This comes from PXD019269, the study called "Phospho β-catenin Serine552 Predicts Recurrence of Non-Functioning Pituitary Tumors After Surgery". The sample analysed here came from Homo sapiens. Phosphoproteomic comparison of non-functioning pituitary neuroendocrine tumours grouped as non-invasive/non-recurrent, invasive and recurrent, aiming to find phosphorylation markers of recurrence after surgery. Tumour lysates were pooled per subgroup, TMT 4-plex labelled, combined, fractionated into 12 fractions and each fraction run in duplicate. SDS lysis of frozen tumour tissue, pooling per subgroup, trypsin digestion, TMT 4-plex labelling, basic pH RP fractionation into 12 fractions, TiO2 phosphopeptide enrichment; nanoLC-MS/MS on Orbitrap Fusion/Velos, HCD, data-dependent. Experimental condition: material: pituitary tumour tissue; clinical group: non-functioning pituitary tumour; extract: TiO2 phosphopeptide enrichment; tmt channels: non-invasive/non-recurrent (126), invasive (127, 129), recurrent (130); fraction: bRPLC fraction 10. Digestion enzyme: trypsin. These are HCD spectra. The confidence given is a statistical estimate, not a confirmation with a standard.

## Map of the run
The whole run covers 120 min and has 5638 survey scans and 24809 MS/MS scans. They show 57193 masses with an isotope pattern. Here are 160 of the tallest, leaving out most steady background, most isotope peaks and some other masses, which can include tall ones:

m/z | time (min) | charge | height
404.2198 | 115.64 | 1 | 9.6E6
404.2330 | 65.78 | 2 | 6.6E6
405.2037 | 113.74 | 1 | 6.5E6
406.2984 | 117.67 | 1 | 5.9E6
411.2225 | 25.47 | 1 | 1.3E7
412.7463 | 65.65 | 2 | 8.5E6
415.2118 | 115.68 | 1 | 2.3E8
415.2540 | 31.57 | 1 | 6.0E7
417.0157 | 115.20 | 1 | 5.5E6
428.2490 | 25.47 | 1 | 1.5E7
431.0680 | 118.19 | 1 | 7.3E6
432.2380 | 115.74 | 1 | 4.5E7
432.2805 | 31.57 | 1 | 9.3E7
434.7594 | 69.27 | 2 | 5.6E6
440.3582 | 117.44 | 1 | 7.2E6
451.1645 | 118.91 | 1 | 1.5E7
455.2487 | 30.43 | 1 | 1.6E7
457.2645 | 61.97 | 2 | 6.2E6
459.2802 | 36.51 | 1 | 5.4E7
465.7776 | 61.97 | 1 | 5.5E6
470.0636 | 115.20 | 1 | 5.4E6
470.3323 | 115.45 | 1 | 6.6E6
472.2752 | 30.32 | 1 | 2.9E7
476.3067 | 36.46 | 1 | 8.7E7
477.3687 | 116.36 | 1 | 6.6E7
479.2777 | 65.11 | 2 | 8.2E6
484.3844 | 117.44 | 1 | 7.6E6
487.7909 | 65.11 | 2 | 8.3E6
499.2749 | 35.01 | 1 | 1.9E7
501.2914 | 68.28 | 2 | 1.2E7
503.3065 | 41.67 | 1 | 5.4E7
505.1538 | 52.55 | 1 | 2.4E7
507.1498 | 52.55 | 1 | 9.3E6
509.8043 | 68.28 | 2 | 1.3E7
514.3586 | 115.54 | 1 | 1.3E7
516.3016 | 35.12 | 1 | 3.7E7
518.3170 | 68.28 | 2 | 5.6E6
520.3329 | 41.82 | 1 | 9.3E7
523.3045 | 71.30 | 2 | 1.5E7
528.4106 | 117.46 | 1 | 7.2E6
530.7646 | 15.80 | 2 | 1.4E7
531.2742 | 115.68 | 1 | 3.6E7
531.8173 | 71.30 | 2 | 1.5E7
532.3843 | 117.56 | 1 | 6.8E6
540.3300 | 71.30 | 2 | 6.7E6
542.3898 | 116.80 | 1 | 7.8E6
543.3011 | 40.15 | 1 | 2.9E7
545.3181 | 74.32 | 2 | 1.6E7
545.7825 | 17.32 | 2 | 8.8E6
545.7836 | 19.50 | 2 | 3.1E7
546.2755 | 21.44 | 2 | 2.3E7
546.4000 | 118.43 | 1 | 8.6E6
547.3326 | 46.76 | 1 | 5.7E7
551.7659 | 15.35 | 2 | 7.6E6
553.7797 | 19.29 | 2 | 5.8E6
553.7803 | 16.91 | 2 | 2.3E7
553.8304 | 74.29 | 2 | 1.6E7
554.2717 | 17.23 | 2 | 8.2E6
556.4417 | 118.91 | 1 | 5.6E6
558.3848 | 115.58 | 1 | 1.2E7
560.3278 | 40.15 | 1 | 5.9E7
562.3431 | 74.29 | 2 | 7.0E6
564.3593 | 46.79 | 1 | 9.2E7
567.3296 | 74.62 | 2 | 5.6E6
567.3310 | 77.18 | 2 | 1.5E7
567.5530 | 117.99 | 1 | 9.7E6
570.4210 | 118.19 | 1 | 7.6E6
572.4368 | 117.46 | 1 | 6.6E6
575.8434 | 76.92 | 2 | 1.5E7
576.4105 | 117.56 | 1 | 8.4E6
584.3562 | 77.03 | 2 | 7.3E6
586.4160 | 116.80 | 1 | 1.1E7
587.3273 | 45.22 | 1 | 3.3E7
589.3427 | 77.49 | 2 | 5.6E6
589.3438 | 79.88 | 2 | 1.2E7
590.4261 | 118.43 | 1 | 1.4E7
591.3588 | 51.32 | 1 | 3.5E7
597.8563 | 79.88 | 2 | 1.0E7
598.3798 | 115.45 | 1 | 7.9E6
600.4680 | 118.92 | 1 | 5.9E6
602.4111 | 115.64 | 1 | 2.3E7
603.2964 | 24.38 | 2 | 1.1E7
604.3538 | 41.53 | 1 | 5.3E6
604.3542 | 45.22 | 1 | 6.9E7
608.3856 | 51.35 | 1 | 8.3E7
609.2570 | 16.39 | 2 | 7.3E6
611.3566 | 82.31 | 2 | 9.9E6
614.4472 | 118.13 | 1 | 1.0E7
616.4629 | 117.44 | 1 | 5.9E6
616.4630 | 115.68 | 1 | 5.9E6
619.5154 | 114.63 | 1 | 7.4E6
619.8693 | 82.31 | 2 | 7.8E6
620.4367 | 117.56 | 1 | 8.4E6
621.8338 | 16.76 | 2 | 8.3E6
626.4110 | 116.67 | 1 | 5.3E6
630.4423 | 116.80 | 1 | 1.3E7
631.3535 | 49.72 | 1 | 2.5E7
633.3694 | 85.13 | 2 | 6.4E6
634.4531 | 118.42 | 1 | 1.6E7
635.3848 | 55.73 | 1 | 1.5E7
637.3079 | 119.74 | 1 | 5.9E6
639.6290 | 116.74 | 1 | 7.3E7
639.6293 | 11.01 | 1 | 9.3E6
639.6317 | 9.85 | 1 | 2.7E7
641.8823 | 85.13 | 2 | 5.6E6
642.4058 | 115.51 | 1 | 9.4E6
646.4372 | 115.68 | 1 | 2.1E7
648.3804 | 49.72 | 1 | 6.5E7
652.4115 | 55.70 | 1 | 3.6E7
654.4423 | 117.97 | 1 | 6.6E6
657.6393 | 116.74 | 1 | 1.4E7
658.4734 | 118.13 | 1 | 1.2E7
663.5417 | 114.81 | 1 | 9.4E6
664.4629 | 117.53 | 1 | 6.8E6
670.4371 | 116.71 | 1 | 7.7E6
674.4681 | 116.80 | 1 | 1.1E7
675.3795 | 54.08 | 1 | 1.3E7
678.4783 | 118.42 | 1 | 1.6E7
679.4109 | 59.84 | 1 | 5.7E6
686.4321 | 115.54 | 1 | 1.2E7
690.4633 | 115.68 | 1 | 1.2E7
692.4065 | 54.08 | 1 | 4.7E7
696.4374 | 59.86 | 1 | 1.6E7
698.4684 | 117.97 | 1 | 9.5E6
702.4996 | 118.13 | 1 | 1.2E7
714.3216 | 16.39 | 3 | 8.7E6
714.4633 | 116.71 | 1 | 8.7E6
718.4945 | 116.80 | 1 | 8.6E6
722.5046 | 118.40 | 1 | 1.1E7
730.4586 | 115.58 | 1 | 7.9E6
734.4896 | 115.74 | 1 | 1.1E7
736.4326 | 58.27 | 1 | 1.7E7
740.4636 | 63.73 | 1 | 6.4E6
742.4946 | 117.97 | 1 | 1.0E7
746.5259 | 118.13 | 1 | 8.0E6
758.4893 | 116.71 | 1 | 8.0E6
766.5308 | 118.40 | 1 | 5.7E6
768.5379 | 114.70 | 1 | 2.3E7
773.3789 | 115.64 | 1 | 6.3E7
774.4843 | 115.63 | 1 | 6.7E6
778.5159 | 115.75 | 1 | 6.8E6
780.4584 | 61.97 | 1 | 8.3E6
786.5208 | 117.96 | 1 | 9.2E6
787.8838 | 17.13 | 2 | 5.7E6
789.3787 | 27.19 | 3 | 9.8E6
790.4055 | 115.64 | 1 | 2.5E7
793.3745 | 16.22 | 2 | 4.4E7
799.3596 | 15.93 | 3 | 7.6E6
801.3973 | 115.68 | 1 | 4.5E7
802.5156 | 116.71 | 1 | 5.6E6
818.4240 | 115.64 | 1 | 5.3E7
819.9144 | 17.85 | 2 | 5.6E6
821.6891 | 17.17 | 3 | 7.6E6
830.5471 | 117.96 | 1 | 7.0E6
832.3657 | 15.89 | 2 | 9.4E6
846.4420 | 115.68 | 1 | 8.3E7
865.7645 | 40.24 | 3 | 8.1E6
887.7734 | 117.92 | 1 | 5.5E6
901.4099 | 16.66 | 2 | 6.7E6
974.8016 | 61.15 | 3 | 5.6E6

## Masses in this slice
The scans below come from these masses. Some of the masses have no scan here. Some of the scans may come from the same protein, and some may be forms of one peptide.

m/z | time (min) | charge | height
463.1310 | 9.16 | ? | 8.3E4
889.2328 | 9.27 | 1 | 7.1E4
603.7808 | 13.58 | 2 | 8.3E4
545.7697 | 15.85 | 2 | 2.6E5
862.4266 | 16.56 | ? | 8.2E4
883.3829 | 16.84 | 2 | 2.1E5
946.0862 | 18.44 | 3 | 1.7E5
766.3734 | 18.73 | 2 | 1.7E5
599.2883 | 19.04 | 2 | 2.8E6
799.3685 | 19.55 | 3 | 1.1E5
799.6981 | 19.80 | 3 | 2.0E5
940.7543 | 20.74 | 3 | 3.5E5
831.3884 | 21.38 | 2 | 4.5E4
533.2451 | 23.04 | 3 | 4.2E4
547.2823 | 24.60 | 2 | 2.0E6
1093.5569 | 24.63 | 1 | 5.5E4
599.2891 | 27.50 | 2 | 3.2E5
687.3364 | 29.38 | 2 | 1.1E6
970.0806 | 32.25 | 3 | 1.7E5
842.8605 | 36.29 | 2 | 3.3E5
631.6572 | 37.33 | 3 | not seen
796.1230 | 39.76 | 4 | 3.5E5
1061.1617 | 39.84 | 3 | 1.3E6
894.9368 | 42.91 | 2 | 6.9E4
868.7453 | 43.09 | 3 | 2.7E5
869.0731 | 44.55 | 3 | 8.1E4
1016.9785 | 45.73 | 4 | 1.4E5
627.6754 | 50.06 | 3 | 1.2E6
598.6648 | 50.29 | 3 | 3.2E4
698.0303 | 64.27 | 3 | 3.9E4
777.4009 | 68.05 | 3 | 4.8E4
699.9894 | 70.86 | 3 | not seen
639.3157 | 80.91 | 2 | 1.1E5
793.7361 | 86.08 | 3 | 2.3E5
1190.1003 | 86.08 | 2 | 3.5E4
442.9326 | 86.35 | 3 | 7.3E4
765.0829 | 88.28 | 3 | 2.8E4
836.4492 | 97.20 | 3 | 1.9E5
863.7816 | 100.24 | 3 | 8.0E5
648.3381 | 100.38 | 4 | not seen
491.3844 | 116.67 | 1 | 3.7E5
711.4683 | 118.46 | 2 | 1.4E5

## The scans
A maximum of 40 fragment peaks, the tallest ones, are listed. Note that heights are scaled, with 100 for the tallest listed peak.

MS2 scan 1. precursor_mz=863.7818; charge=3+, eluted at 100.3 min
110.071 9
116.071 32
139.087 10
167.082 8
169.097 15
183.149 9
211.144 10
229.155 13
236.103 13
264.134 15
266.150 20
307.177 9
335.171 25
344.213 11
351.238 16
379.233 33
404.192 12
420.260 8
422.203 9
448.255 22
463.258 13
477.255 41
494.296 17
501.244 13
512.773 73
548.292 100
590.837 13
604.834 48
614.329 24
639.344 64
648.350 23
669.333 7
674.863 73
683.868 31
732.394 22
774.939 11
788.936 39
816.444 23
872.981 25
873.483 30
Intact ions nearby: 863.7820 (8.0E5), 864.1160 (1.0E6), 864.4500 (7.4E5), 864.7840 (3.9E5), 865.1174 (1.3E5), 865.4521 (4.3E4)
Peptide candidates:
1. (tmt)-NPLFDHAALSAPLPAPSS(ph)PPALP (80%)
2. (tmt)-NPLFDHAALSAPLPAPS(ph)SPPALP (20%)
These differ only in where the modification sits.
Source protein: Neural proliferation differentiation and control protein 1 (NPDC1, Q9NQX5)
Fragment matches for the first candidate:
116.071 y1
229.155 y2
494.296 y5
344.213 b1
816.444 b5
477.255 b6(2+)
512.773 b7(2+)
548.292 b8(2+)
604.834 b9(2+)
648.350 b10(2+)
683.868 b11(2+)
732.394 b12(2+)
788.936 b13(2+)
872.981 b15(2+)
211.144 y2-H2O
379.233 y4-H2O
639.344 b10-H2O(2+)
674.863 b11-H2O(2+)
169.097 int(AP)
266.150 int(PAP)
110.071 Imm-H
873.483 b15(2+) iso1

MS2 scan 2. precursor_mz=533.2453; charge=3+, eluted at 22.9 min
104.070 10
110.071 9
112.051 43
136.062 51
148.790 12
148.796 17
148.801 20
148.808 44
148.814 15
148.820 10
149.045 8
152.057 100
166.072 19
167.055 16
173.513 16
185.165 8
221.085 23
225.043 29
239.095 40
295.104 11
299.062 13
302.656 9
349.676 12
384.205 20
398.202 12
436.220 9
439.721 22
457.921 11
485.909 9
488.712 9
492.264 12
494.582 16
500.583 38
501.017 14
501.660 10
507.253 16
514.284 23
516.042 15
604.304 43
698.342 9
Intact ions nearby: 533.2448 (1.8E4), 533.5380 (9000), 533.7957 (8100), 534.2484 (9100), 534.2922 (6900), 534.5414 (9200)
Peptide candidates:
1. (tmt)-FDHS(ph)PTPSASSR (99%)
Source protein: Circadian locomoter output cycles protein kaput (CLOCK, O15516)
Fragment matches:
507.253 y5
604.304 y6
302.656 y6(2+)
492.264 b2
436.220 y9-H3PO4(2+)
698.342 b4-H3PO4
349.676 b4-H3PO4(2+)
398.202 b5-H3PO4(2+)
488.712 b6-H2O(2+)
500.583 p-H3PO4(3+)
110.071 Imm-H

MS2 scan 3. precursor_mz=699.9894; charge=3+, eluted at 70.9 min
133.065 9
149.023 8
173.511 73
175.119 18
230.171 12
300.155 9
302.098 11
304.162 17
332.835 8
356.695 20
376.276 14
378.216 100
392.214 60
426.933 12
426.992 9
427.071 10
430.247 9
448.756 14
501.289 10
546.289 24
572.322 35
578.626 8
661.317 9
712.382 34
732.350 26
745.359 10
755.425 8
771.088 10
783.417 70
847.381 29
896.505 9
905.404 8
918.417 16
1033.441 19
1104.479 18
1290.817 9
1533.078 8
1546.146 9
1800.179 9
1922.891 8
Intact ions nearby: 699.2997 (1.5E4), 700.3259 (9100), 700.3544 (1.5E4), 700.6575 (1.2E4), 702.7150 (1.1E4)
Peptide candidates:
1. (tmt)-AEAAAS(ph)ALADADADLEER (99%)
Source protein: Charged multivesicular body protein 2a (CHMP2A, O43633)
Fragment matches:
175.119 y1
304.162 y2
546.289 y4
661.317 y5
732.350 y6
847.381 y7
918.417 y8
1033.441 y9
1104.479 y10
430.247 b2
501.289 b3
572.322 b4
712.382 b6-H3PO4
783.417 b7-H3PO4
896.505 b8-H3PO4
300.155 int(LAD)
302.098 int(DAD)
230.171 intact tag

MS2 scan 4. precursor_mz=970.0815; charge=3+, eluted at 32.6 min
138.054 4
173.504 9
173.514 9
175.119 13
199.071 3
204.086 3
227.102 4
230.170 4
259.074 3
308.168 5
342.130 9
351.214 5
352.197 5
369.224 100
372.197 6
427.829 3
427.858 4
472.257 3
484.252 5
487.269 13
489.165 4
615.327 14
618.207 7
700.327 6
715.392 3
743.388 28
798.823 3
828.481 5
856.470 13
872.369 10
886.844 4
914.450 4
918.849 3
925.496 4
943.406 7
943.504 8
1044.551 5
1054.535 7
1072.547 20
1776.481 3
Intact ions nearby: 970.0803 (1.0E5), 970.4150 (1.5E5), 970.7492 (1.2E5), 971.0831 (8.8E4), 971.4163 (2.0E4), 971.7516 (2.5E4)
Peptide candidates:
1. (tmt)-AGEQQLSEPEDM(ox)EM(ox)EAGDTDDPPR (99%)
Source protein: Ubiquitin carboxyl-terminal hydrolase 7 (USP7, Q93009)
Fragment matches:
175.119 y1
369.224 y3
484.252 y4
700.327 y6
872.369 y8
943.406 y9
918.849 y16(2+)
487.269 b3
615.327 b4
743.388 b5
856.470 b6
943.504 b7
1072.547 b8
351.214 y3-H2O
352.197 y3-NH3
886.844 y16-CH4SO(2+)
925.496 b7-H2O
1054.535 b8-H2O
715.392 a5
828.481 a6
1044.551 a8
227.102 int(EP)
342.130 int(PED)
489.165 int(PEDM(ox))
618.207 int(PEDM(ox)E)
230.170 intact tag

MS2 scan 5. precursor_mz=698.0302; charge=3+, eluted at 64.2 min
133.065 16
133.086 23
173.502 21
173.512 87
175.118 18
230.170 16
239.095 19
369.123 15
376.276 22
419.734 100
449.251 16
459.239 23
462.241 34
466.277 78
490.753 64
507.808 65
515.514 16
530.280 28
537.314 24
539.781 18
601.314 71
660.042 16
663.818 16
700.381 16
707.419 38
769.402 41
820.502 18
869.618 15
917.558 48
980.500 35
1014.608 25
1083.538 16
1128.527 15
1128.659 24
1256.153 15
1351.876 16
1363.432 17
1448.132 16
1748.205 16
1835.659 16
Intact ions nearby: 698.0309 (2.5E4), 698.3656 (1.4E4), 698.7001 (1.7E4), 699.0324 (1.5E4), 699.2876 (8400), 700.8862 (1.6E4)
Peptide candidates:
1. (tmt)-GGDAAVS(ph)PGGPPLGLAPPPR (99%)
Source protein: Hypermethylated in cancer 1 protein (HIC1, Q14526)
Fragment matches:
175.118 y1
466.277 y4
537.314 y5
707.419 y7
820.502 y8
917.558 y9
1014.608 y10
507.808 y10(2+)
1128.659 y12
459.239 b3
530.280 b4
601.314 b5
700.381 b6
449.251 y4-NH3
769.402 b7-H3PO4
980.500 b10-H3PO4
230.170 intact tag

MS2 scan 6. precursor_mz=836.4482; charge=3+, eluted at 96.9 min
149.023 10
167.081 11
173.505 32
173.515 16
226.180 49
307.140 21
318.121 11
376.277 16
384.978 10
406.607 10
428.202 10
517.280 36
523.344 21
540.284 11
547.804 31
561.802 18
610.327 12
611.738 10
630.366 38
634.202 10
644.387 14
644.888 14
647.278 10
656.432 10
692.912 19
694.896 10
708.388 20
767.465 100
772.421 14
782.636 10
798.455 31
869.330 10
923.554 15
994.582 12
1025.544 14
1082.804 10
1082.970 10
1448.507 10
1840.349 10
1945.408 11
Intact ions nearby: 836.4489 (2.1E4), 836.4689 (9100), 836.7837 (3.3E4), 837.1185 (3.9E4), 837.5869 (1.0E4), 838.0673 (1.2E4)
Peptide candidates:
1. (tmt)-ATDIPASAS(ph)PPPVAGVPFFK(tmt) (65%)
2. (tmt)-ATDIPAS(ph)ASPPPVAGVPFFK(tmt) (35%)
These differ only in where the modification sits.
Source protein: Zinc finger protein 687 (ZNF687, Q8N1G0)
Fragment matches for the first candidate:
376.277 y1
523.344 y2
767.465 y4
923.554 y6
994.582 y7
644.387 y10(2+)
692.912 y11(2+)
517.280 b3
630.366 b4
798.455 b6
1025.544 b9-H3PO4
644.888 y10(2+) iso1

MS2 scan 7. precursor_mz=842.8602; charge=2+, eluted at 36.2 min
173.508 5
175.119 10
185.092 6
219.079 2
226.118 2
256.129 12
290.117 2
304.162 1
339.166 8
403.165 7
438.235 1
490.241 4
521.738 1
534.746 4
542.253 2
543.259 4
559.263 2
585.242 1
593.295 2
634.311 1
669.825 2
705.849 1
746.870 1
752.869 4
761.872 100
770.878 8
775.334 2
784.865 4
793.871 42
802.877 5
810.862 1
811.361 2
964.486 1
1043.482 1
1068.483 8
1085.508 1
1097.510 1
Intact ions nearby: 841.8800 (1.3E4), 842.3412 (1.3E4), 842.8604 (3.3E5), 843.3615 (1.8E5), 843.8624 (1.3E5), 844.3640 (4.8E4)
Peptide candidates:
1. (ac)-AAAM(ox)VPGRSES(ph)WER (80%)
2. (ac)-AAAM(ox)VPGRS(ph)ESWER (20%)
These differ only in where the modification sits.
Source protein: 5-hydroxymethyl-dUMP N-hydrolase (DNPH1, O43598)
Fragment matches for the first candidate:
175.119 y1
304.162 y2
490.241 y3
185.092 b2
256.129 b3
403.165 b4
559.263 y4-H3PO4
775.334 y6-H3PO4
1085.508 y9-H3PO4
543.259 y9-H3PO4(2+)
339.166 b4-CH4SO
438.235 b5-CH4SO
964.486 b10-CH4SO
1097.510 b11-H3PO4
793.871 p-H3PO4(2+)
810.862 p-CH4SO(2+)
290.117 int(AAM(ox))
811.361 p-CH4SO(2+) iso1

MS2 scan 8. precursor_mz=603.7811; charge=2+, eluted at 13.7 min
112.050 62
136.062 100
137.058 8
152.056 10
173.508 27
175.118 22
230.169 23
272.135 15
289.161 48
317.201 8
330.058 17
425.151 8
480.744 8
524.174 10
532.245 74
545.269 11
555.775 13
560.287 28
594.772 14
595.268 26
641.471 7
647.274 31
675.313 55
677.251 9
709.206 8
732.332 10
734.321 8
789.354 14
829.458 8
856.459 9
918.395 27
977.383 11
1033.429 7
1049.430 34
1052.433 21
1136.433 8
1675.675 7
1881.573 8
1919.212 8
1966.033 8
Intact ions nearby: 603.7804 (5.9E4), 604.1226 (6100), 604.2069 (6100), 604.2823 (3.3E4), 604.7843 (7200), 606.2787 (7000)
Peptide candidates:
1. (tmt)-SQDDGGENR (99%)
Source protein: RNA-binding protein 10 (RBM10, P98175)
Fragment matches:
175.118 y1
289.161 y2
532.245 y5
647.274 y6
317.201 b1
560.287 b3
675.313 b4
732.332 b5
789.354 b6
918.395 b7
272.135 y2-NH3
594.772 p-H2O(2+)
595.268 p-NH3(2+)
230.169 intact tag

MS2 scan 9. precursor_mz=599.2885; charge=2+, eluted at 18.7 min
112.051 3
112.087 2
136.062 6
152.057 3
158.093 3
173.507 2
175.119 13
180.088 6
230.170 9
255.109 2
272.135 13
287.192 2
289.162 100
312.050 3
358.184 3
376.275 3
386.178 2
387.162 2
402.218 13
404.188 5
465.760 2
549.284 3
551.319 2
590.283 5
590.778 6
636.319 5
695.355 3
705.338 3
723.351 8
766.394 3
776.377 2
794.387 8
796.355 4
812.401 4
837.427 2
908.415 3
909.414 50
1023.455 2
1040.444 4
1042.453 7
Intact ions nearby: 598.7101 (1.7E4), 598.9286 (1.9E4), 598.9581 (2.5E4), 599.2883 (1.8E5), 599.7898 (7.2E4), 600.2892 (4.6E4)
Peptide candidates:
1. (tmt)-GDFSSAN(deam)NR (99%)
Source protein: Fibrinogen alpha chain (FGA, P02671)
Fragment matches:
175.119 y1
289.162 y2
404.188 y3
796.355 y7
287.192 b1
402.218 b2
549.284 b3
636.319 b4
723.351 b5
794.387 b6
909.414 b7
1023.455 b8
158.093 y1-NH3
272.135 y2-NH3
386.178 y3-H2O
387.162 y3-NH3
705.338 b5-H2O
776.377 b6-H2O
695.355 a5
766.394 a6
590.283 p-H2O(2+)
590.778 p-NH3(2+)
112.087 Imm-R-NH3
230.170 intact tag

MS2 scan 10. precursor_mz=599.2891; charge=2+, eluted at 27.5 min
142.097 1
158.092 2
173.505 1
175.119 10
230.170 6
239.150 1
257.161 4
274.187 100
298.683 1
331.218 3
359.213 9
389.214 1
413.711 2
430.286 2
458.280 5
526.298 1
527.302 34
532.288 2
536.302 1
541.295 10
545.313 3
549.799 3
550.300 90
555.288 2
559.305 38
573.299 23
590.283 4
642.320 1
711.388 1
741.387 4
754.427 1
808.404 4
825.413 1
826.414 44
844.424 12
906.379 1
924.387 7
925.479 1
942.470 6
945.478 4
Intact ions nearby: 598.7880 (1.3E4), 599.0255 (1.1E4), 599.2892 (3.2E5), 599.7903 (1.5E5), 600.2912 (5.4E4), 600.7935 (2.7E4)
Peptide candidates:
1. (tmt)-EVS(ph)PSDVR (98%)
Source protein: Protein ELYS (AHCTF1, Q8WYP5)
Fragment matches:
175.119 y1
274.187 y2
389.214 y3
573.299 y5
359.213 b1
458.280 b2
924.387 b6
158.092 y1-NH3
257.161 y2-NH3
555.288 y5-H2O
642.320 y6-H3PO4
741.387 y7-H3PO4
527.302 b3-H3PO4
711.388 b5-H3PO4
826.414 b6-H3PO4
906.379 b6-H2O
925.479 b7-H3PO4
331.218 a1
430.286 a2
550.300 p-H3PO4(2+)
590.283 p-H2O(2+)
230.170 intact tag

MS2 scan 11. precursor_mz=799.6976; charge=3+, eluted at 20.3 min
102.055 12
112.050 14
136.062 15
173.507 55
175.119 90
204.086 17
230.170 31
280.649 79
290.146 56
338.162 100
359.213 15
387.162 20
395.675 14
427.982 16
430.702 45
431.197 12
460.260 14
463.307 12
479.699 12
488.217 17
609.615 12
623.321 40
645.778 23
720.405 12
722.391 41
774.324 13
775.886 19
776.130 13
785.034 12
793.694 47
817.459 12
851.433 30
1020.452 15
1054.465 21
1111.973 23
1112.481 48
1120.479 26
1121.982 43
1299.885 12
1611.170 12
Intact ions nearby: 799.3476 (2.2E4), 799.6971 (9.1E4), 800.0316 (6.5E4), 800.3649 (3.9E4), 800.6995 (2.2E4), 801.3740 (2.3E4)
Peptide candidates:
1. (tmt)-ETYVEQEQGENAN(deam)DRNDR (65%)
2. (tmt)-ETYVEQEQGEN(deam)ANDRNDR (15%)
3. (tmt)-ETYVEQEQGENANDRN(deam)DR (15%)
These differ only in where the modification sits.
Source protein: Exosome complex exonuclease RRP44 (DIS3, Q9Y2L1)
Fragment matches for the first candidate:
175.119 y1
290.146 y2
280.649 y4(2+)
338.162 y5(2+)
395.675 y6(2+)
431.197 y7(2+)
488.217 y8(2+)
359.213 b1
460.260 b2
623.321 b3
722.391 b4
851.433 b5
1054.465 b16(2+)
387.162 y3-NH3
479.699 y8-NH3(2+)
793.694 p-H2O(3+)
102.055 Imm-E
230.170 intact tag

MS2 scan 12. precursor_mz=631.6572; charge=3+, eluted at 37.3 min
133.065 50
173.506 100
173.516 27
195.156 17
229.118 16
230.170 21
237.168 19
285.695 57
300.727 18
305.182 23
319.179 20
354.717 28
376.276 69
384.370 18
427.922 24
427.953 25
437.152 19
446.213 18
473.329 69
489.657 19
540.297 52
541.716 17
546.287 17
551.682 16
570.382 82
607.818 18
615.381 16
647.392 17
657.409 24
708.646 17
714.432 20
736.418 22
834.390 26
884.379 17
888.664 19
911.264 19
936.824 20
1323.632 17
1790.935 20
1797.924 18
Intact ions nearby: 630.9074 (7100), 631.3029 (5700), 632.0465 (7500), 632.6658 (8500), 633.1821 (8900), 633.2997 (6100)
Peptide candidates:
1. (tmt)-SPGS(ph)PVGEGTGSPPK(tmt) with an M+1 precursor (80%)
2. (tmt)-S(ph)PGSPVGEGTGSPPK(tmt) with an M+1 precursor (15%)
These differ only in where the modification sits.
Source protein: Alpha-adducin (ADD1, P35611)
Fragment matches for the first candidate:
376.276 y1
473.329 y2
237.168 y2(2+)
570.382 y3
285.695 y3(2+)
657.409 y4
714.432 y5
834.390 b6
540.297 b4-H3PO4
736.418 b6-H3PO4
230.170 intact tag

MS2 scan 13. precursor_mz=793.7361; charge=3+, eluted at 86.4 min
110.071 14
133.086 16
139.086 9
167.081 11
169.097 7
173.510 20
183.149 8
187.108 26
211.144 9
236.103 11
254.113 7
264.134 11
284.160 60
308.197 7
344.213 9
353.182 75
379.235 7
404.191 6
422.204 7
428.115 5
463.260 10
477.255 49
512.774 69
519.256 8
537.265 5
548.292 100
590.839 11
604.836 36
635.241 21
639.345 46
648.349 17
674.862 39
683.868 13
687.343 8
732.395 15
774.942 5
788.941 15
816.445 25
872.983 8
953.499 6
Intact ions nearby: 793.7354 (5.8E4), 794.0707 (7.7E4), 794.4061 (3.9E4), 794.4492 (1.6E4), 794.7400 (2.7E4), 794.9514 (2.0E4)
Peptide candidates:
1. (tmt)-NPLFDHAALSAPLPAPSS(ph)PPA (95%)
Source protein: Neural proliferation differentiation and control protein 1 (NPDC1, Q9NQX5)
Fragment matches:
187.108 y2
284.160 y3
635.241 y6
344.213 b1
816.445 b5
953.499 b6
477.255 b6(2+)
512.774 b7(2+)
548.292 b8(2+)
604.836 b9(2+)
648.349 b10(2+)
683.868 b11(2+)
732.395 b12(2+)
788.941 b13(2+)
872.983 b15(2+)
169.097 y2-H2O
353.182 y4-H3PO4
537.265 y6-H3PO4
639.345 b10-H2O(2+)
674.862 b11-H2O(2+)
183.149 int(PL-CO)
211.144 int(PL)
308.197 int(PLP)
379.235 int(APLP)
110.071 Imm-H

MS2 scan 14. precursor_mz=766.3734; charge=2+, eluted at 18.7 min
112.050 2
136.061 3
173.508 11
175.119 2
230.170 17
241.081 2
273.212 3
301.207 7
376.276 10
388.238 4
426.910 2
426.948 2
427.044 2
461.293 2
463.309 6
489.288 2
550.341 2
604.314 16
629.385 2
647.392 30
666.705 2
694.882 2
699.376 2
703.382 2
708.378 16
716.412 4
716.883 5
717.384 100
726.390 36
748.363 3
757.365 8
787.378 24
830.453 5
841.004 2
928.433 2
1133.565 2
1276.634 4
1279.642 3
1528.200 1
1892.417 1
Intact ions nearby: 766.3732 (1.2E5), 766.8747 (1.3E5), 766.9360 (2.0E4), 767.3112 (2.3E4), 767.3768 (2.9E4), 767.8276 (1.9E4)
Peptide candidates:
1. (tmt)-ASTDNS(ph)PSSK(tmt) (99%)
Source protein: Neuromodulin (GAP43, P17677)
Fragment matches:
376.276 y1
463.309 y2
550.341 y3
647.392 y4
928.433 y6
301.207 b1
388.238 b2
489.288 b3
604.314 b4
629.385 y4-H2O
716.412 y5-H3PO4
830.453 y6-H3PO4
1133.565 y9-H3PO4
787.378 b6-H3PO4
273.212 a1
461.293 a3
717.384 p-H3PO4(2+)
757.365 p-H2O(2+)
230.170 intact tag

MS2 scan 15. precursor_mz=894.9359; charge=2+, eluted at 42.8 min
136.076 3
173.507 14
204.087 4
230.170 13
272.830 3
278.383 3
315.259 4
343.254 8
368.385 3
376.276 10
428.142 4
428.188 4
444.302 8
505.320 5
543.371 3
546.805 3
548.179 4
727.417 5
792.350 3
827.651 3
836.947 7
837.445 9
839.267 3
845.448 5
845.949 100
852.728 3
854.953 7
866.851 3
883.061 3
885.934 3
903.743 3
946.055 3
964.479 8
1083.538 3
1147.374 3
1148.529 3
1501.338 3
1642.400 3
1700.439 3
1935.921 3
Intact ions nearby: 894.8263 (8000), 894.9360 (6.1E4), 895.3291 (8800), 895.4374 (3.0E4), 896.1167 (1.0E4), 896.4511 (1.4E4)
Peptide candidates:
1. (tmt)-LTVS(ph)DGESGEEK(tmt) (98%)
Source protein: Transcriptional regulator ATRX (ATRX, P46100)
Fragment matches:
376.276 y1
505.320 y2
964.479 y7
343.254 b1
444.302 b2
543.371 b3
1148.529 y9-H3PO4
727.417 b5-H3PO4
315.259 a1
845.949 p-H3PO4(2+)
885.934 p-H2O(2+)
230.170 intact tag

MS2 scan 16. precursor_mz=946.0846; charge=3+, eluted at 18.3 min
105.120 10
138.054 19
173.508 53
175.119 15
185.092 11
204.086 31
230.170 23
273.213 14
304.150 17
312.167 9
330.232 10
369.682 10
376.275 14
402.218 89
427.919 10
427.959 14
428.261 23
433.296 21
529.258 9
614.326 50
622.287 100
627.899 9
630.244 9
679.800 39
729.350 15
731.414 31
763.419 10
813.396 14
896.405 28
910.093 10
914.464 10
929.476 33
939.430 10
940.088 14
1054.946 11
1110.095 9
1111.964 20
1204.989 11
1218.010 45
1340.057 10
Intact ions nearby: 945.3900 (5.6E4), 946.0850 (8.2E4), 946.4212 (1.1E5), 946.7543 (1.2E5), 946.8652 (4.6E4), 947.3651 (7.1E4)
Peptide candidates:
1. (tmt)-GDP(ox)GPSGP(ox)P(ox)GPP(ox)GDDGERGDDGEVGPR (15%)
2. (tmt)-GDP(ox)GPSGPP(ox)GP(ox)P(ox)GDDGERGDDGEVGPR (15%)
These differ only in where the modification sits.
Source protein: Collagen alpha-1(V) chain (COL5A1, P20908), if the peptide is right
Fragment matches for the first candidate:
175.119 y1
428.261 y4
614.326 y6
729.350 y7
529.258 y10(2+)
622.287 y12(2+)
679.800 y13(2+)
1218.010 y25(2+)
402.218 b2
813.396 b7
1111.964 b21(2+)
1204.989 b23(2+)
312.167 y3-NH3
940.088 p-H2O(3+)
185.092 int(PS)
230.170 intact tag

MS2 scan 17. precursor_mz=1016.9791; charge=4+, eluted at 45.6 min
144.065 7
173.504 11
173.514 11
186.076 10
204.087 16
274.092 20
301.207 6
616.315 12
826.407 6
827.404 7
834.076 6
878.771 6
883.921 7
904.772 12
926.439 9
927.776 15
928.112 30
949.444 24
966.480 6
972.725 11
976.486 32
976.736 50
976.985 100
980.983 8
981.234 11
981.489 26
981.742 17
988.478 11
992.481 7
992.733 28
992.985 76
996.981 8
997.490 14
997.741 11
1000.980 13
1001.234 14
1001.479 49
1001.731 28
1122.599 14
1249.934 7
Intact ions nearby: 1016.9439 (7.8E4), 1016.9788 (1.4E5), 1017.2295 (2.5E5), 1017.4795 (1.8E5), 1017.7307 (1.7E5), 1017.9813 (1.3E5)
Peptide candidates:
1. (tmt)-AAEDM(ox)PEAEQDLERPPTPAGGRPDS(ph)PGLQAPAGQQR (50%)
2. (tmt)-AAEDM(ox)PEAEQDLERPPT(ph)PAGGRPDSPGLQAPAGQQR (10%)
These differ only in where the modification sits.
Source protein: Amyloid-beta A4 precursor protein-binding family A member 1 (APBA1, Q02410), if the peptide is right
Fragment matches for the first candidate:
1122.599 y11
301.207 b1
616.315 b4
992.481 p-H3PO4(4+)
1000.980 p-CH4SO(4+)
992.733 p-H3PO4(4+) iso1
992.985 p-H3PO4(4+) iso2
1001.234 p-CH4SO(4+) iso1
1001.479 p-CH4SO(4+) iso2
1001.731 p-CH4SO(4+) iso3

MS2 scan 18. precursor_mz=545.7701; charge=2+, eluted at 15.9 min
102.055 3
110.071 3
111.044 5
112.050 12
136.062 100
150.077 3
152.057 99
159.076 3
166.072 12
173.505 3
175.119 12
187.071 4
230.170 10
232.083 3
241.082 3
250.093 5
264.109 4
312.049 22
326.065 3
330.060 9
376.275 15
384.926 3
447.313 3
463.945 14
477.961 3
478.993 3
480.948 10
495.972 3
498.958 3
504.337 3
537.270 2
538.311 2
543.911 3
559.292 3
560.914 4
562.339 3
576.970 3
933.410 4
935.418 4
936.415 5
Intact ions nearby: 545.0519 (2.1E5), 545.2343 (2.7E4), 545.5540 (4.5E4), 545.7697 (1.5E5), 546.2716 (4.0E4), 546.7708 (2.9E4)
Peptide candidates:
1. (tmt)-GEEAAGGDR (60%)
Source protein: 5-hydroxymethyl-dUMP N-hydrolase (DNPH1, O43598), if the peptide is right
Fragment matches:
175.119 y1
102.055 Imm-E
230.170 intact tag

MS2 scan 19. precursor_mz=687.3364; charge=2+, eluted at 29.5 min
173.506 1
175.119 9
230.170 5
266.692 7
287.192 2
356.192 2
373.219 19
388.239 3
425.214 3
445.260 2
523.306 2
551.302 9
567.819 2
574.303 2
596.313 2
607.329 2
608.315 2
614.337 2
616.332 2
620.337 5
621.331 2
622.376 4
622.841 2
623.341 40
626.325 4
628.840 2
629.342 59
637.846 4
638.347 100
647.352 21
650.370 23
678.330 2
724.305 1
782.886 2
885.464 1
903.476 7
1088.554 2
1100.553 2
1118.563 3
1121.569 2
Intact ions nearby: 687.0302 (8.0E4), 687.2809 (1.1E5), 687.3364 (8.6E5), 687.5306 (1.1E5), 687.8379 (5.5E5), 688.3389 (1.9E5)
Peptide candidates:
1. (tmt)-GTYVPSS(ph)PTR (90%)
2. (tmt)-GTYVPS(ph)SPTR (10%)
These differ only in where the modification sits.
Source protein: WD repeat domain phosphoinositide-interacting protein 2 (WIPI2, Q9Y4P8)
Fragment matches for the first candidate:
175.119 y1
373.219 y3
724.305 y6
287.192 b1
388.239 b2
551.302 b3
650.370 b4
356.192 y3-NH3
626.325 y6-H3PO4
903.476 b7-H3PO4
523.306 a3
622.376 a4
638.347 p-H3PO4(2+)
678.330 p-H2O(2+)
230.170 intact tag

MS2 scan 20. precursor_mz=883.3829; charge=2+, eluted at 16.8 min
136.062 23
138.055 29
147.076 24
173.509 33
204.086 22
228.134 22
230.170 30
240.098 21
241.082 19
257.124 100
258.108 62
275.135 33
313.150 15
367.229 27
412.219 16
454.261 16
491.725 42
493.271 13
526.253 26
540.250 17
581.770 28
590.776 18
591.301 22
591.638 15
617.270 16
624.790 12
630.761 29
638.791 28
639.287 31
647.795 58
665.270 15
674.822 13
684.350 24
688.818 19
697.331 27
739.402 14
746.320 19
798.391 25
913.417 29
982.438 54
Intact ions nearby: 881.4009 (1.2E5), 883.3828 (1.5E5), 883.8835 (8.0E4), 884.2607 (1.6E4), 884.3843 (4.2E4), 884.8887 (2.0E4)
Peptide candidates:
1. (tmt)-HSTENDS(ph)PTNVQQ (99%)
Source protein: Protein farnesyltransferase/geranylgeranyltransferase type-1 subunit alpha (FNTA, P49354)
Fragment matches:
147.076 y1
275.135 y2
367.229 b1
454.261 b2
684.350 b4
798.391 b5
913.417 b6
746.320 b11(2+)
257.124 y2-H2O
258.108 y2-NH3
982.438 b7-H3PO4
491.725 b7-H3PO4(2+)
540.250 b8-H3PO4(2+)
590.776 b9-H3PO4(2+)
630.761 b9-H2O(2+)
647.795 b10-H3PO4(2+)
697.331 b11-H3PO4(2+)
228.134 int(VQ)
313.150 int(PTN)
412.219 int(PTNV)
230.170 intact tag

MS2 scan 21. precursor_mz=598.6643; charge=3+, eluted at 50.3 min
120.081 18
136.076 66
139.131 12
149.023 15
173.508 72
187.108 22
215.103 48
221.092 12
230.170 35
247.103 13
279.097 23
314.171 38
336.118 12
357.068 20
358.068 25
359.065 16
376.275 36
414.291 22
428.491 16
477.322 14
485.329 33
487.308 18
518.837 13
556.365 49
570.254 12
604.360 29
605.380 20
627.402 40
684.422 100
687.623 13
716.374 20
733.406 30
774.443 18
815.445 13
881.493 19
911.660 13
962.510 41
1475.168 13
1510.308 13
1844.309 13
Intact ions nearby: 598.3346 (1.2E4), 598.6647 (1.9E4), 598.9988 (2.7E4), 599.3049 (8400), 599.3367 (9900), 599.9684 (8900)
Peptide candidates:
1. (tmt)-ALAAAGYDVEK(tmt)NN (99%)
Source protein: Histone H1.4 (H1-4, P10412) (or a close relative)
Fragment matches:
247.103 y2
604.360 y3
733.406 y4
414.291 b2
485.329 b3
556.365 b4
627.402 b5
684.422 b6
962.510 b8
774.443 b11(2+)
716.374 y4-NH3
815.445 y5-NH3
187.108 int(DV-CO)
215.103 int(DV)
221.092 int(GY)
279.097 int(YD)
336.118 int(GYD)
487.308 int(EK(tmt))
136.076 Imm-Y
230.170 intact tag

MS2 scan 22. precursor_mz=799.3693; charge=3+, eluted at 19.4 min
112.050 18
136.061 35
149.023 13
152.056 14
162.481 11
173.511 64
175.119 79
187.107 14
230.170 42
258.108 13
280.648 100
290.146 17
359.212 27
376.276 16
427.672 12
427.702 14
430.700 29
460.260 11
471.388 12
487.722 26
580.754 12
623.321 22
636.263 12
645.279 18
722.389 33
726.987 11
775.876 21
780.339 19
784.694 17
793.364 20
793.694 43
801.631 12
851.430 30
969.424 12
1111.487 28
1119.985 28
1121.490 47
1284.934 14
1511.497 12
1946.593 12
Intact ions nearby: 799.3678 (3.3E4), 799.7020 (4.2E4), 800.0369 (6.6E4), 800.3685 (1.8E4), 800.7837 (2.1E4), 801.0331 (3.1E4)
Peptide candidates:
1. (tmt)-ETYVEQEQGENANDRNDR (99%)
Source protein: Exosome complex exonuclease RRP44 (DIS3, Q9Y2L1)
Fragment matches:
175.119 y1
290.146 y2
280.648 y4(2+)
430.700 y7(2+)
487.722 y8(2+)
580.754 y10(2+)
359.212 b1
460.260 b2
623.321 b3
722.389 b4
851.430 b5
1111.487 b17(2+)
793.364 p-H2O(3+)
793.694 p-NH3(3+)
258.108 int(EQ)
230.170 intact tag

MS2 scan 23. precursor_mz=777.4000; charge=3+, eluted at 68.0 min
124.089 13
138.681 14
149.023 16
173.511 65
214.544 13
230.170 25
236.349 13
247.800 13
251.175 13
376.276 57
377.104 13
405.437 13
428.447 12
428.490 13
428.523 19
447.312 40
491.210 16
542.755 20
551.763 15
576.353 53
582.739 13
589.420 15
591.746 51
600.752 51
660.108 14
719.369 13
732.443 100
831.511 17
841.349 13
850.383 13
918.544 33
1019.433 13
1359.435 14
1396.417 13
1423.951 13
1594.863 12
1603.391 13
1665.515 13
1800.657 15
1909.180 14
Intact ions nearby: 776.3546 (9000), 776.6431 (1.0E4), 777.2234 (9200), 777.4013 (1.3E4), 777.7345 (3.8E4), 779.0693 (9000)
Peptide candidates:
1. (tmt)-SVS(ph)EESANSLVSVGVEAK(tmt) (70%)
2. (tmt)-S(ph)VSEESANSLVSVGVEAK(tmt) (15%)
These differ only in where the modification sits.
Source protein: Histone-lysine N-methyltransferase 2C (KMT2C, Q8NEZ4)
Fragment matches for the first candidate:
376.276 y1
447.312 y2
576.353 y3
732.443 y5
831.511 y6
918.544 y7
841.349 b5
230.170 intact tag

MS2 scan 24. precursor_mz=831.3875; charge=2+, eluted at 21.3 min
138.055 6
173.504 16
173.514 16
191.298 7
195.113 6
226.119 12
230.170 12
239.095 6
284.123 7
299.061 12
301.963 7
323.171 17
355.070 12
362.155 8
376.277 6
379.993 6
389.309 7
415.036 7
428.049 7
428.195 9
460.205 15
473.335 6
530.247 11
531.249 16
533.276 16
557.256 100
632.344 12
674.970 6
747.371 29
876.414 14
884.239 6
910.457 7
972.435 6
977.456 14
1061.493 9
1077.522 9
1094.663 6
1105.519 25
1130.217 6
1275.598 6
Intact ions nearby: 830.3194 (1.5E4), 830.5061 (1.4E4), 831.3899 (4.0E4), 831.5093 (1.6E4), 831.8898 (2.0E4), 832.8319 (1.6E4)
Peptide candidates:
1. (tmt)-TSDVN(deam)ETQPPQSE (99%)
Source protein: Myosin-10 (MYH10, P35580)
Fragment matches:
460.205 y4
557.256 y5
533.276 b3
632.344 b4
747.371 b5
876.414 b6
977.456 b7
1105.519 b8
1077.522 a8
195.113 int(PP)
226.119 int(QP)
323.171 int(QPP)
230.170 intact tag

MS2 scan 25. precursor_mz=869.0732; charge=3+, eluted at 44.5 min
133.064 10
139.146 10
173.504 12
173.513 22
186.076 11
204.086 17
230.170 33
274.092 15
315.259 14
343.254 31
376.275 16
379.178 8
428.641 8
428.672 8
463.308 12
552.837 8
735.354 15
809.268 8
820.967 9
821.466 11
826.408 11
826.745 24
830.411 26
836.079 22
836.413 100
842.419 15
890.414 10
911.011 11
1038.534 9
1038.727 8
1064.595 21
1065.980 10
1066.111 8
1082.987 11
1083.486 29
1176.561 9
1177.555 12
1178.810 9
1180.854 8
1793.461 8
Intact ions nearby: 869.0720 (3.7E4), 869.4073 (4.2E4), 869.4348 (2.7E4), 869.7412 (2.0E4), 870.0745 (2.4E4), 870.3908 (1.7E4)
Peptide candidates:
1. (tmt)-LPEQ(deam)GS(ph)SSRAEDSPEGYEK(tmt) (50%)
Source protein: Receptor-type tyrosine-protein phosphatase-like N (PTPRN, Q16849), if the peptide is right
Fragment matches:
376.275 y1
1038.534 y7
842.419 y13(2+)
343.254 b1
1082.987 y18-H3PO4(2+)
735.354 b12-H3PO4(2+)
315.259 a1
836.413 p-H3PO4(3+)
230.170 intact tag

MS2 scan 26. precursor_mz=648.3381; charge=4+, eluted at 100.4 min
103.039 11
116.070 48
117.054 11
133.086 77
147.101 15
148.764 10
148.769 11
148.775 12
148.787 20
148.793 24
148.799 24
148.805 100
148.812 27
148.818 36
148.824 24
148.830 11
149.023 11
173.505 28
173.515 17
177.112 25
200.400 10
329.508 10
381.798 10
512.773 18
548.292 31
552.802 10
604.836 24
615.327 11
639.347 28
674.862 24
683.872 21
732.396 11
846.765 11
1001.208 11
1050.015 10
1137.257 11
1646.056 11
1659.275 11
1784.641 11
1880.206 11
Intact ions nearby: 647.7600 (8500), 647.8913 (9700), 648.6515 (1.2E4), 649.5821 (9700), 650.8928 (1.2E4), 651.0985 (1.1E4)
Peptide candidates:
1. (tmt)-NPLFDHAALSAPLPAPSS(ph)PPALP with an M+1 precursor (50%)
2. (tmt)-NPLFDHAALSAPLPAPS(ph)SPPALP with an M+1 precursor (5%)
3. (tmt)-NPLFDHAALS(ph)APLPAPSSPPALP with an M+1 precursor (5%)
These differ only in where the modification sits.
Source protein: Neural proliferation differentiation and control protein 1 (NPDC1, Q9NQX5), if the peptide is right
Fragment matches for the first candidate:
116.070 y1
512.773 b7(2+)
548.292 b8(2+)
604.836 b9(2+)
683.872 b11(2+)
732.396 b12(2+)
639.347 b10-H2O(2+)
674.862 b11-H2O(2+)

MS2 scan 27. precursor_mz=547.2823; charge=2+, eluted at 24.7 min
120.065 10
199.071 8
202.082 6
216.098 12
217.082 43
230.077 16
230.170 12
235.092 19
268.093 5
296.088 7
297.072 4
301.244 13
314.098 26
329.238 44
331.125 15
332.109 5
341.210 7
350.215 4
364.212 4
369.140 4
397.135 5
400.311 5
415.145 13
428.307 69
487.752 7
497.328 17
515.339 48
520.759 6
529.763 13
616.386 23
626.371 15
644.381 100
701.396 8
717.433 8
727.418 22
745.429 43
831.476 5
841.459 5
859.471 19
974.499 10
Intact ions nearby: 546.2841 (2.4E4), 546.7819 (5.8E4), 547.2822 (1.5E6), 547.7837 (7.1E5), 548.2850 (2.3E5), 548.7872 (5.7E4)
Peptide candidates:
1. (tmt)-VVSETNDT (99%)
Source protein: Keratin, type I cytoskeletal 18 (KRT18, P05783) (or a close relative)
Fragment matches:
120.065 y1
235.092 y2
329.238 b1
428.307 b2
515.339 b3
644.381 b4
745.429 b5
859.471 b6
974.499 b7
217.082 y2-H2O
331.125 y3-H2O
332.109 y3-NH3
497.328 b3-H2O
626.371 b4-H2O
727.418 b5-H2O
841.459 b6-H2O
301.244 a1
400.311 a2
616.386 a4
717.433 a5
831.476 a6
202.082 int(ND-CO)
216.098 int(TN)
230.077 int(ND)
230.170 intact tag

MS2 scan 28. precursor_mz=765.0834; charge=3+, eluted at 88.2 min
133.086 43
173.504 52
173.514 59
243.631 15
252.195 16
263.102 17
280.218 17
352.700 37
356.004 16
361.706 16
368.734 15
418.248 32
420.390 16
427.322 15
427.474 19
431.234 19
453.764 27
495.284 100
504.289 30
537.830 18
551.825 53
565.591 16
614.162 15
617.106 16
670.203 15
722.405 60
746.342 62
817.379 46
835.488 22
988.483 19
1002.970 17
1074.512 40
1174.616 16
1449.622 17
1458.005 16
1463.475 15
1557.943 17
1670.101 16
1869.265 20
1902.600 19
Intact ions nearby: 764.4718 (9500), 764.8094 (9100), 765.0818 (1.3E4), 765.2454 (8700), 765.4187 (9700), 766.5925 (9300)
Peptide candidates:
1. (tmt)-GPPPSGIATLVSGIAGEEQQR (90%)
Source protein: Dynactin subunit 1 (DCTN1, Q14203)
Fragment matches:
431.234 y3
746.342 y6
817.379 y7
1074.512 y10
722.405 b6
835.488 b7

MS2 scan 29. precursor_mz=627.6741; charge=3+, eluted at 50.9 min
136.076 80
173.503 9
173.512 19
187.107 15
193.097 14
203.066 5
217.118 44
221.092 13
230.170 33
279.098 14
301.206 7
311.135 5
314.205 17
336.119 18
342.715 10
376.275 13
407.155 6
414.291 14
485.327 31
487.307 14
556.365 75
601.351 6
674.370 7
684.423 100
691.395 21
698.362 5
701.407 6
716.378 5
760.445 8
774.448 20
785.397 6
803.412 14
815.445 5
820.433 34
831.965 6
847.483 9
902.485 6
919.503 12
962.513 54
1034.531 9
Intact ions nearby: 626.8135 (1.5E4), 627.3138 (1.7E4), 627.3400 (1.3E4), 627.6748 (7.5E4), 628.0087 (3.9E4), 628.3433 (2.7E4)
Against scan 21, the neutral mass is about 87.03 Da heavier. Recurring here: that scan's b2, b3, b4, b6, b8 and b11(2+). Moved by the same mass: scan 21's y3 to 691.395 (y4 here), y4 to 820.433 (y5 here).
Peptide candidates:
1. (tmt)-ALAAAGYDVEK(tmt)NNS (99%)
Source protein: Histone H1.4 (H1-4, P10412) (or a close relative)
Fragment matches:
691.395 y4
820.433 y5
919.503 y6
1034.531 y7
301.206 b1
414.291 b2
485.327 b3
556.365 b4
684.423 b6
847.483 b7
962.513 b8
774.448 b11(2+)
203.066 y2-NH3
674.370 y4-NH3
803.412 y5-NH3
902.485 y6-NH3
193.097 int(GY-CO)
221.092 int(GY)
279.098 int(YD)
336.119 int(GYD)
407.155 int(AGYD)
487.307 int(EK(tmt))
601.351 int(EK(tmt)N)
701.407 int(DVEK(tmt))
136.076 Imm-Y
230.170 intact tag

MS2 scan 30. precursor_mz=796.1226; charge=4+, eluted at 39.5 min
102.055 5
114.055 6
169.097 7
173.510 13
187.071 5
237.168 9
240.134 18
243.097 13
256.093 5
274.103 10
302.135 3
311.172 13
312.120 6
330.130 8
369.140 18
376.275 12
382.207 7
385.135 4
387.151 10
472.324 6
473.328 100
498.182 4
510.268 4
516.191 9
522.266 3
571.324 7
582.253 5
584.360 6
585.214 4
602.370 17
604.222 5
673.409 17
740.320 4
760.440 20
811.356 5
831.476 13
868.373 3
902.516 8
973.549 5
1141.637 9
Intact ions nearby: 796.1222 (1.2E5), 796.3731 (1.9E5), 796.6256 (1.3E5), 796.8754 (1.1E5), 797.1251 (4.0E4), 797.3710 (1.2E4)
Peptide candidates:
1. (ac)-AESGESGGPPGSQDSAAGAEGAGAPAAAASAEPK(tmt) (90%)
Source protein: Ubiquilin-1 (UBQLN1, Q9UMX0)
Fragment matches:
376.275 y1
473.328 y2
237.168 y2(2+)
602.370 y3
673.409 y4
760.440 y5
831.476 y6
902.516 y7
973.549 y8
1141.637 y10
571.324 y10(2+)
114.055 b1
243.097 b2
330.130 b3
387.151 b4
516.191 b5
584.360 y3-H2O
312.120 b3-H2O
369.140 b4-H2O
498.182 b5-H2O
585.214 b6-H2O
302.135 a3
169.097 int(AP)
187.071 int(GE)
240.134 int(APA)
256.093 int(ESG-H2O)
274.103 int(ESG)
311.172 int(APAA)
382.207 int(PAAAA)
582.253 int(PPGSQD)
102.055 Imm-E

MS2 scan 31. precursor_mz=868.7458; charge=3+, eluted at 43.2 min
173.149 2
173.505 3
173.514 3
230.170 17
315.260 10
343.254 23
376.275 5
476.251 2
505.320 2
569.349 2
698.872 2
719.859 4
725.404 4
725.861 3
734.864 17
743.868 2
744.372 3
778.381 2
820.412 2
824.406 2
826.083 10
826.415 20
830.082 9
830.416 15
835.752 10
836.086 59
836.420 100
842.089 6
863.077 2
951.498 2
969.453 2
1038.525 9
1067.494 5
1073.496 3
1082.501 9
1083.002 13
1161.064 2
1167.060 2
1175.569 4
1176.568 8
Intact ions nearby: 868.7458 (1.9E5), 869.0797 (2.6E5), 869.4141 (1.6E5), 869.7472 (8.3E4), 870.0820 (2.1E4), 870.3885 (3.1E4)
Peptide candidates:
1. (tmt)-LPEQGS(ph)SSRAEDSPEGYEK(tmt) (30%)
2. (tmt)-LPEQGSS(ph)SRAEDSPEGYEK(tmt) (25%)
3. (tmt)-LPEQGSSS(ph)RAEDSPEGYEK(tmt) (25%)
These differ only in where the modification sits.
Source protein: Receptor-type tyrosine-protein phosphatase-like N (PTPRN, Q16849)
Fragment matches for the first candidate:
376.275 y1
505.320 y2
725.404 y4
951.498 y6
476.251 y6(2+)
1038.525 y7
343.254 b1
569.349 b3
969.453 y16-H3PO4(2+)
1082.501 y18-H3PO4(2+)
734.864 b12-H3PO4(2+)
778.381 b13-H3PO4(2+)
315.260 a1
836.086 p-H3PO4(3+)
863.077 p-NH3(3+)
230.170 intact tag
836.420 p-H3PO4(3+) iso1
1083.002 y18-H3PO4(2+) iso1

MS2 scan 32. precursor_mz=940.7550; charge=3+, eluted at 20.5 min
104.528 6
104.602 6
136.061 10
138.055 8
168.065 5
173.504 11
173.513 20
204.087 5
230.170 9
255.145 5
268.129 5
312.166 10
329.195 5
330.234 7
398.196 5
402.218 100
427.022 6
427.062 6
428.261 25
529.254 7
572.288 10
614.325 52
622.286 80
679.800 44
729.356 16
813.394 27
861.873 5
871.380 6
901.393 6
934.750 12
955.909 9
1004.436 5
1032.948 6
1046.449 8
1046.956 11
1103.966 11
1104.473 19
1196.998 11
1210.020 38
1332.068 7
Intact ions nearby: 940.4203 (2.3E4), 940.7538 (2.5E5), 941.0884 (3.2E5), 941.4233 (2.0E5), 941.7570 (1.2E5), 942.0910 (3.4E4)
Peptide candidates:
1. (tmt)-GDP(ox)GPSGPP(ox)GPP(ox)GDDGERGDDGEVGPR (65%)
Source protein: Collagen alpha-1(V) chain (COL5A1, P20908), if the peptide is right
Fragment matches:
329.195 y3
428.261 y4
614.325 y6
729.356 y7
901.393 y9
529.254 y10(2+)
622.286 y12(2+)
679.800 y13(2+)
955.909 y19(2+)
1004.436 y20(2+)
1032.948 y21(2+)
1210.020 y25(2+)
402.218 b2
572.288 b4
813.394 b7
1046.449 b20(2+)
1103.966 b21(2+)
1196.998 b23(2+)
255.145 y2-NH3
312.166 y3-NH3
861.873 y17-H2O(2+)
934.750 p-H2O(3+)
268.129 int(P(ox)GP)
230.170 intact tag
1046.956 b20(2+) iso1
1104.473 b21(2+) iso1

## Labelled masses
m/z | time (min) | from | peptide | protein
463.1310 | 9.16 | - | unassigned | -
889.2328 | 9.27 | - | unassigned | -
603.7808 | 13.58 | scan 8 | (tmt)-SQDDGGENR | RBM10
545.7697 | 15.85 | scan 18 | (tmt)-GEEAAGGDR (uncertain) | DNPH1, if the peptide is right
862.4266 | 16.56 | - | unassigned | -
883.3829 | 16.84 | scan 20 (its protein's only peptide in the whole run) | (tmt)-HSTENDS(ph)PTNVQQ | FNTA (rests on one peptide)
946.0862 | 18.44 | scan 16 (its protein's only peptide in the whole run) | (tmt)-GDP(ox)GPSGP(ox)P(ox)GPP(ox)GDDGERGDDGEVGPR (only a guess) | COL5A1, if the peptide is right (rests on one peptide)
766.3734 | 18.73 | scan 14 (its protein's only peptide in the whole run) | (tmt)-ASTDNS(ph)PSSK(tmt) | GAP43 (rests on one peptide)
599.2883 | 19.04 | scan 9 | (tmt)-GDFSSAN(deam)NR | FGA
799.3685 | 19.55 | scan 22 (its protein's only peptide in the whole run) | (tmt)-ETYVEQEQGENANDRNDR | DIS3 (rests on one peptide)
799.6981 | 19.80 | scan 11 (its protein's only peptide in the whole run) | (tmt)-ETYVEQEQGENAN(deam)DRNDR (site uncertain) | DIS3 (rests on one peptide)
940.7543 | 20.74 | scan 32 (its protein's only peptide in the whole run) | (tmt)-GDP(ox)GPSGPP(ox)GPP(ox)GDDGERGDDGEVGPR (uncertain) | COL5A1, if the peptide is right (rests on one peptide)
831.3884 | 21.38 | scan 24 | (tmt)-TSDVN(deam)ETQPPQSE | MYH10
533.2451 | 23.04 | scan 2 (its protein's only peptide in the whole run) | (tmt)-FDHS(ph)PTPSASSR | CLOCK (rests on one peptide)
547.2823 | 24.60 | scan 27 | (tmt)-VVSETNDT | KRT18 (or a close relative)
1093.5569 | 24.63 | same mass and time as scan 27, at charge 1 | (tmt)-VVSETNDT | KRT18 (or a close relative)
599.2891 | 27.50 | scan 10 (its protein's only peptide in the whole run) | (tmt)-EVS(ph)PSDVR | AHCTF1 (rests on one peptide)
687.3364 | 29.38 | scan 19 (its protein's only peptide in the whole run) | (tmt)-GTYVPSS(ph)PTR (site uncertain) | WIPI2 (rests on one peptide)
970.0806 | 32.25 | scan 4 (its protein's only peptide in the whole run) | (tmt)-AGEQQLSEPEDM(ox)EM(ox)EAGDTDDPPR | USP7 (rests on one peptide)
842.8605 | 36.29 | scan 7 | (ac)-AAAM(ox)VPGRSES(ph)WER (site uncertain) | DNPH1
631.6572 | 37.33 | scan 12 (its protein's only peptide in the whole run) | (tmt)-SPGS(ph)PVGEGTGSPPK(tmt) with an M+1 precursor (site uncertain) | ADD1 (rests on one peptide)
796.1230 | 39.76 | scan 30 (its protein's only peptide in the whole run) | (ac)-AESGESGGPPGSQDSAAGAEGAGAPAAAASAEPK(tmt) | UBQLN1 (rests on one peptide)
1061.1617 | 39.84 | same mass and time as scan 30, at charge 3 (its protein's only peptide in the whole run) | (ac)-AESGESGGPPGSQDSAAGAEGAGAPAAAASAEPK(tmt) | UBQLN1 (rests on one peptide)
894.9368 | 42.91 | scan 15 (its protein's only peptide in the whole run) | (tmt)-LTVS(ph)DGESGEEK(tmt) | ATRX (rests on one peptide)
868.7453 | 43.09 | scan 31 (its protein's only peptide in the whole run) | (tmt)-LPEQGS(ph)SSRAEDSPEGYEK(tmt) (site uncertain) | PTPRN (rests on one peptide)
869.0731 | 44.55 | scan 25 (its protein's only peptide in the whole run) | (tmt)-LPEQ(deam)GS(ph)SSRAEDSPEGYEK(tmt) (uncertain) | PTPRN, if the peptide is right (rests on one peptide)
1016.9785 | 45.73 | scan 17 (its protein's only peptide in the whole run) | (tmt)-AAEDM(ox)PEAEQDLERPPTPAGGRPDS(ph)PGLQAPAGQQR (only a guess) | APBA1, if the peptide is right (rests on one peptide)
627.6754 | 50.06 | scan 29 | (tmt)-ALAAAGYDVEK(tmt)NNS | H1-4 (or a close relative)
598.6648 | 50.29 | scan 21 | (tmt)-ALAAAGYDVEK(tmt)NN | H1-4 (or a close relative)
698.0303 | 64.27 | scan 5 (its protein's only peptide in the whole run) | (tmt)-GGDAAVS(ph)PGGPPLGLAPPPR | HIC1 (rests on one peptide)
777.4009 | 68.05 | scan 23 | (tmt)-SVS(ph)EESANSLVSVGVEAK(tmt) (site uncertain) | KMT2C
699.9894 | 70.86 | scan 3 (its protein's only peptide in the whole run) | (tmt)-AEAAAS(ph)ALADADADLEER | CHMP2A (rests on one peptide)
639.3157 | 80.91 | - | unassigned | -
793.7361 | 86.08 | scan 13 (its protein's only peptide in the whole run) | (tmt)-NPLFDHAALSAPLPAPSS(ph)PPA | NPDC1 (rests on one peptide)
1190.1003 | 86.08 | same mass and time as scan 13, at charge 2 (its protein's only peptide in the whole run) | (tmt)-NPLFDHAALSAPLPAPSS(ph)PPA | NPDC1 (rests on one peptide)
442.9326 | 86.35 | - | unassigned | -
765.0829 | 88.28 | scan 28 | (tmt)-GPPPSGIATLVSGIAGEEQQR | DCTN1
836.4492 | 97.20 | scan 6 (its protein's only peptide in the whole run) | (tmt)-ATDIPASAS(ph)PPPVAGVPFFK(tmt) (site uncertain) | ZNF687 (rests on one peptide)
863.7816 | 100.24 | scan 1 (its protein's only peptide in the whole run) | (tmt)-NPLFDHAALSAPLPAPSS(ph)PPALP (site uncertain) | NPDC1 (rests on one peptide)
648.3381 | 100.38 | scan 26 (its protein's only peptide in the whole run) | (tmt)-NPLFDHAALSAPLPAPSS(ph)PPALP with an M+1 precursor (only a guess) | NPDC1, if the peptide is right (rests on one peptide)
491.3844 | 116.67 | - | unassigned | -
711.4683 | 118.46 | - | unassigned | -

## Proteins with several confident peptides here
- Scans 1 and 13: 2 peptides of Neural proliferation differentiation and control protein 1 (NPDC1, Q9NQX5). These scans cover residues 303-325 of its 325 residues. Scan 26 may belong here too.
- Scans 21 and 29: 2 peptides of Histone H1.4 (H1-4, P10412). These scans cover residues 65-78 of its 219 residues. Each could also come from a close relative.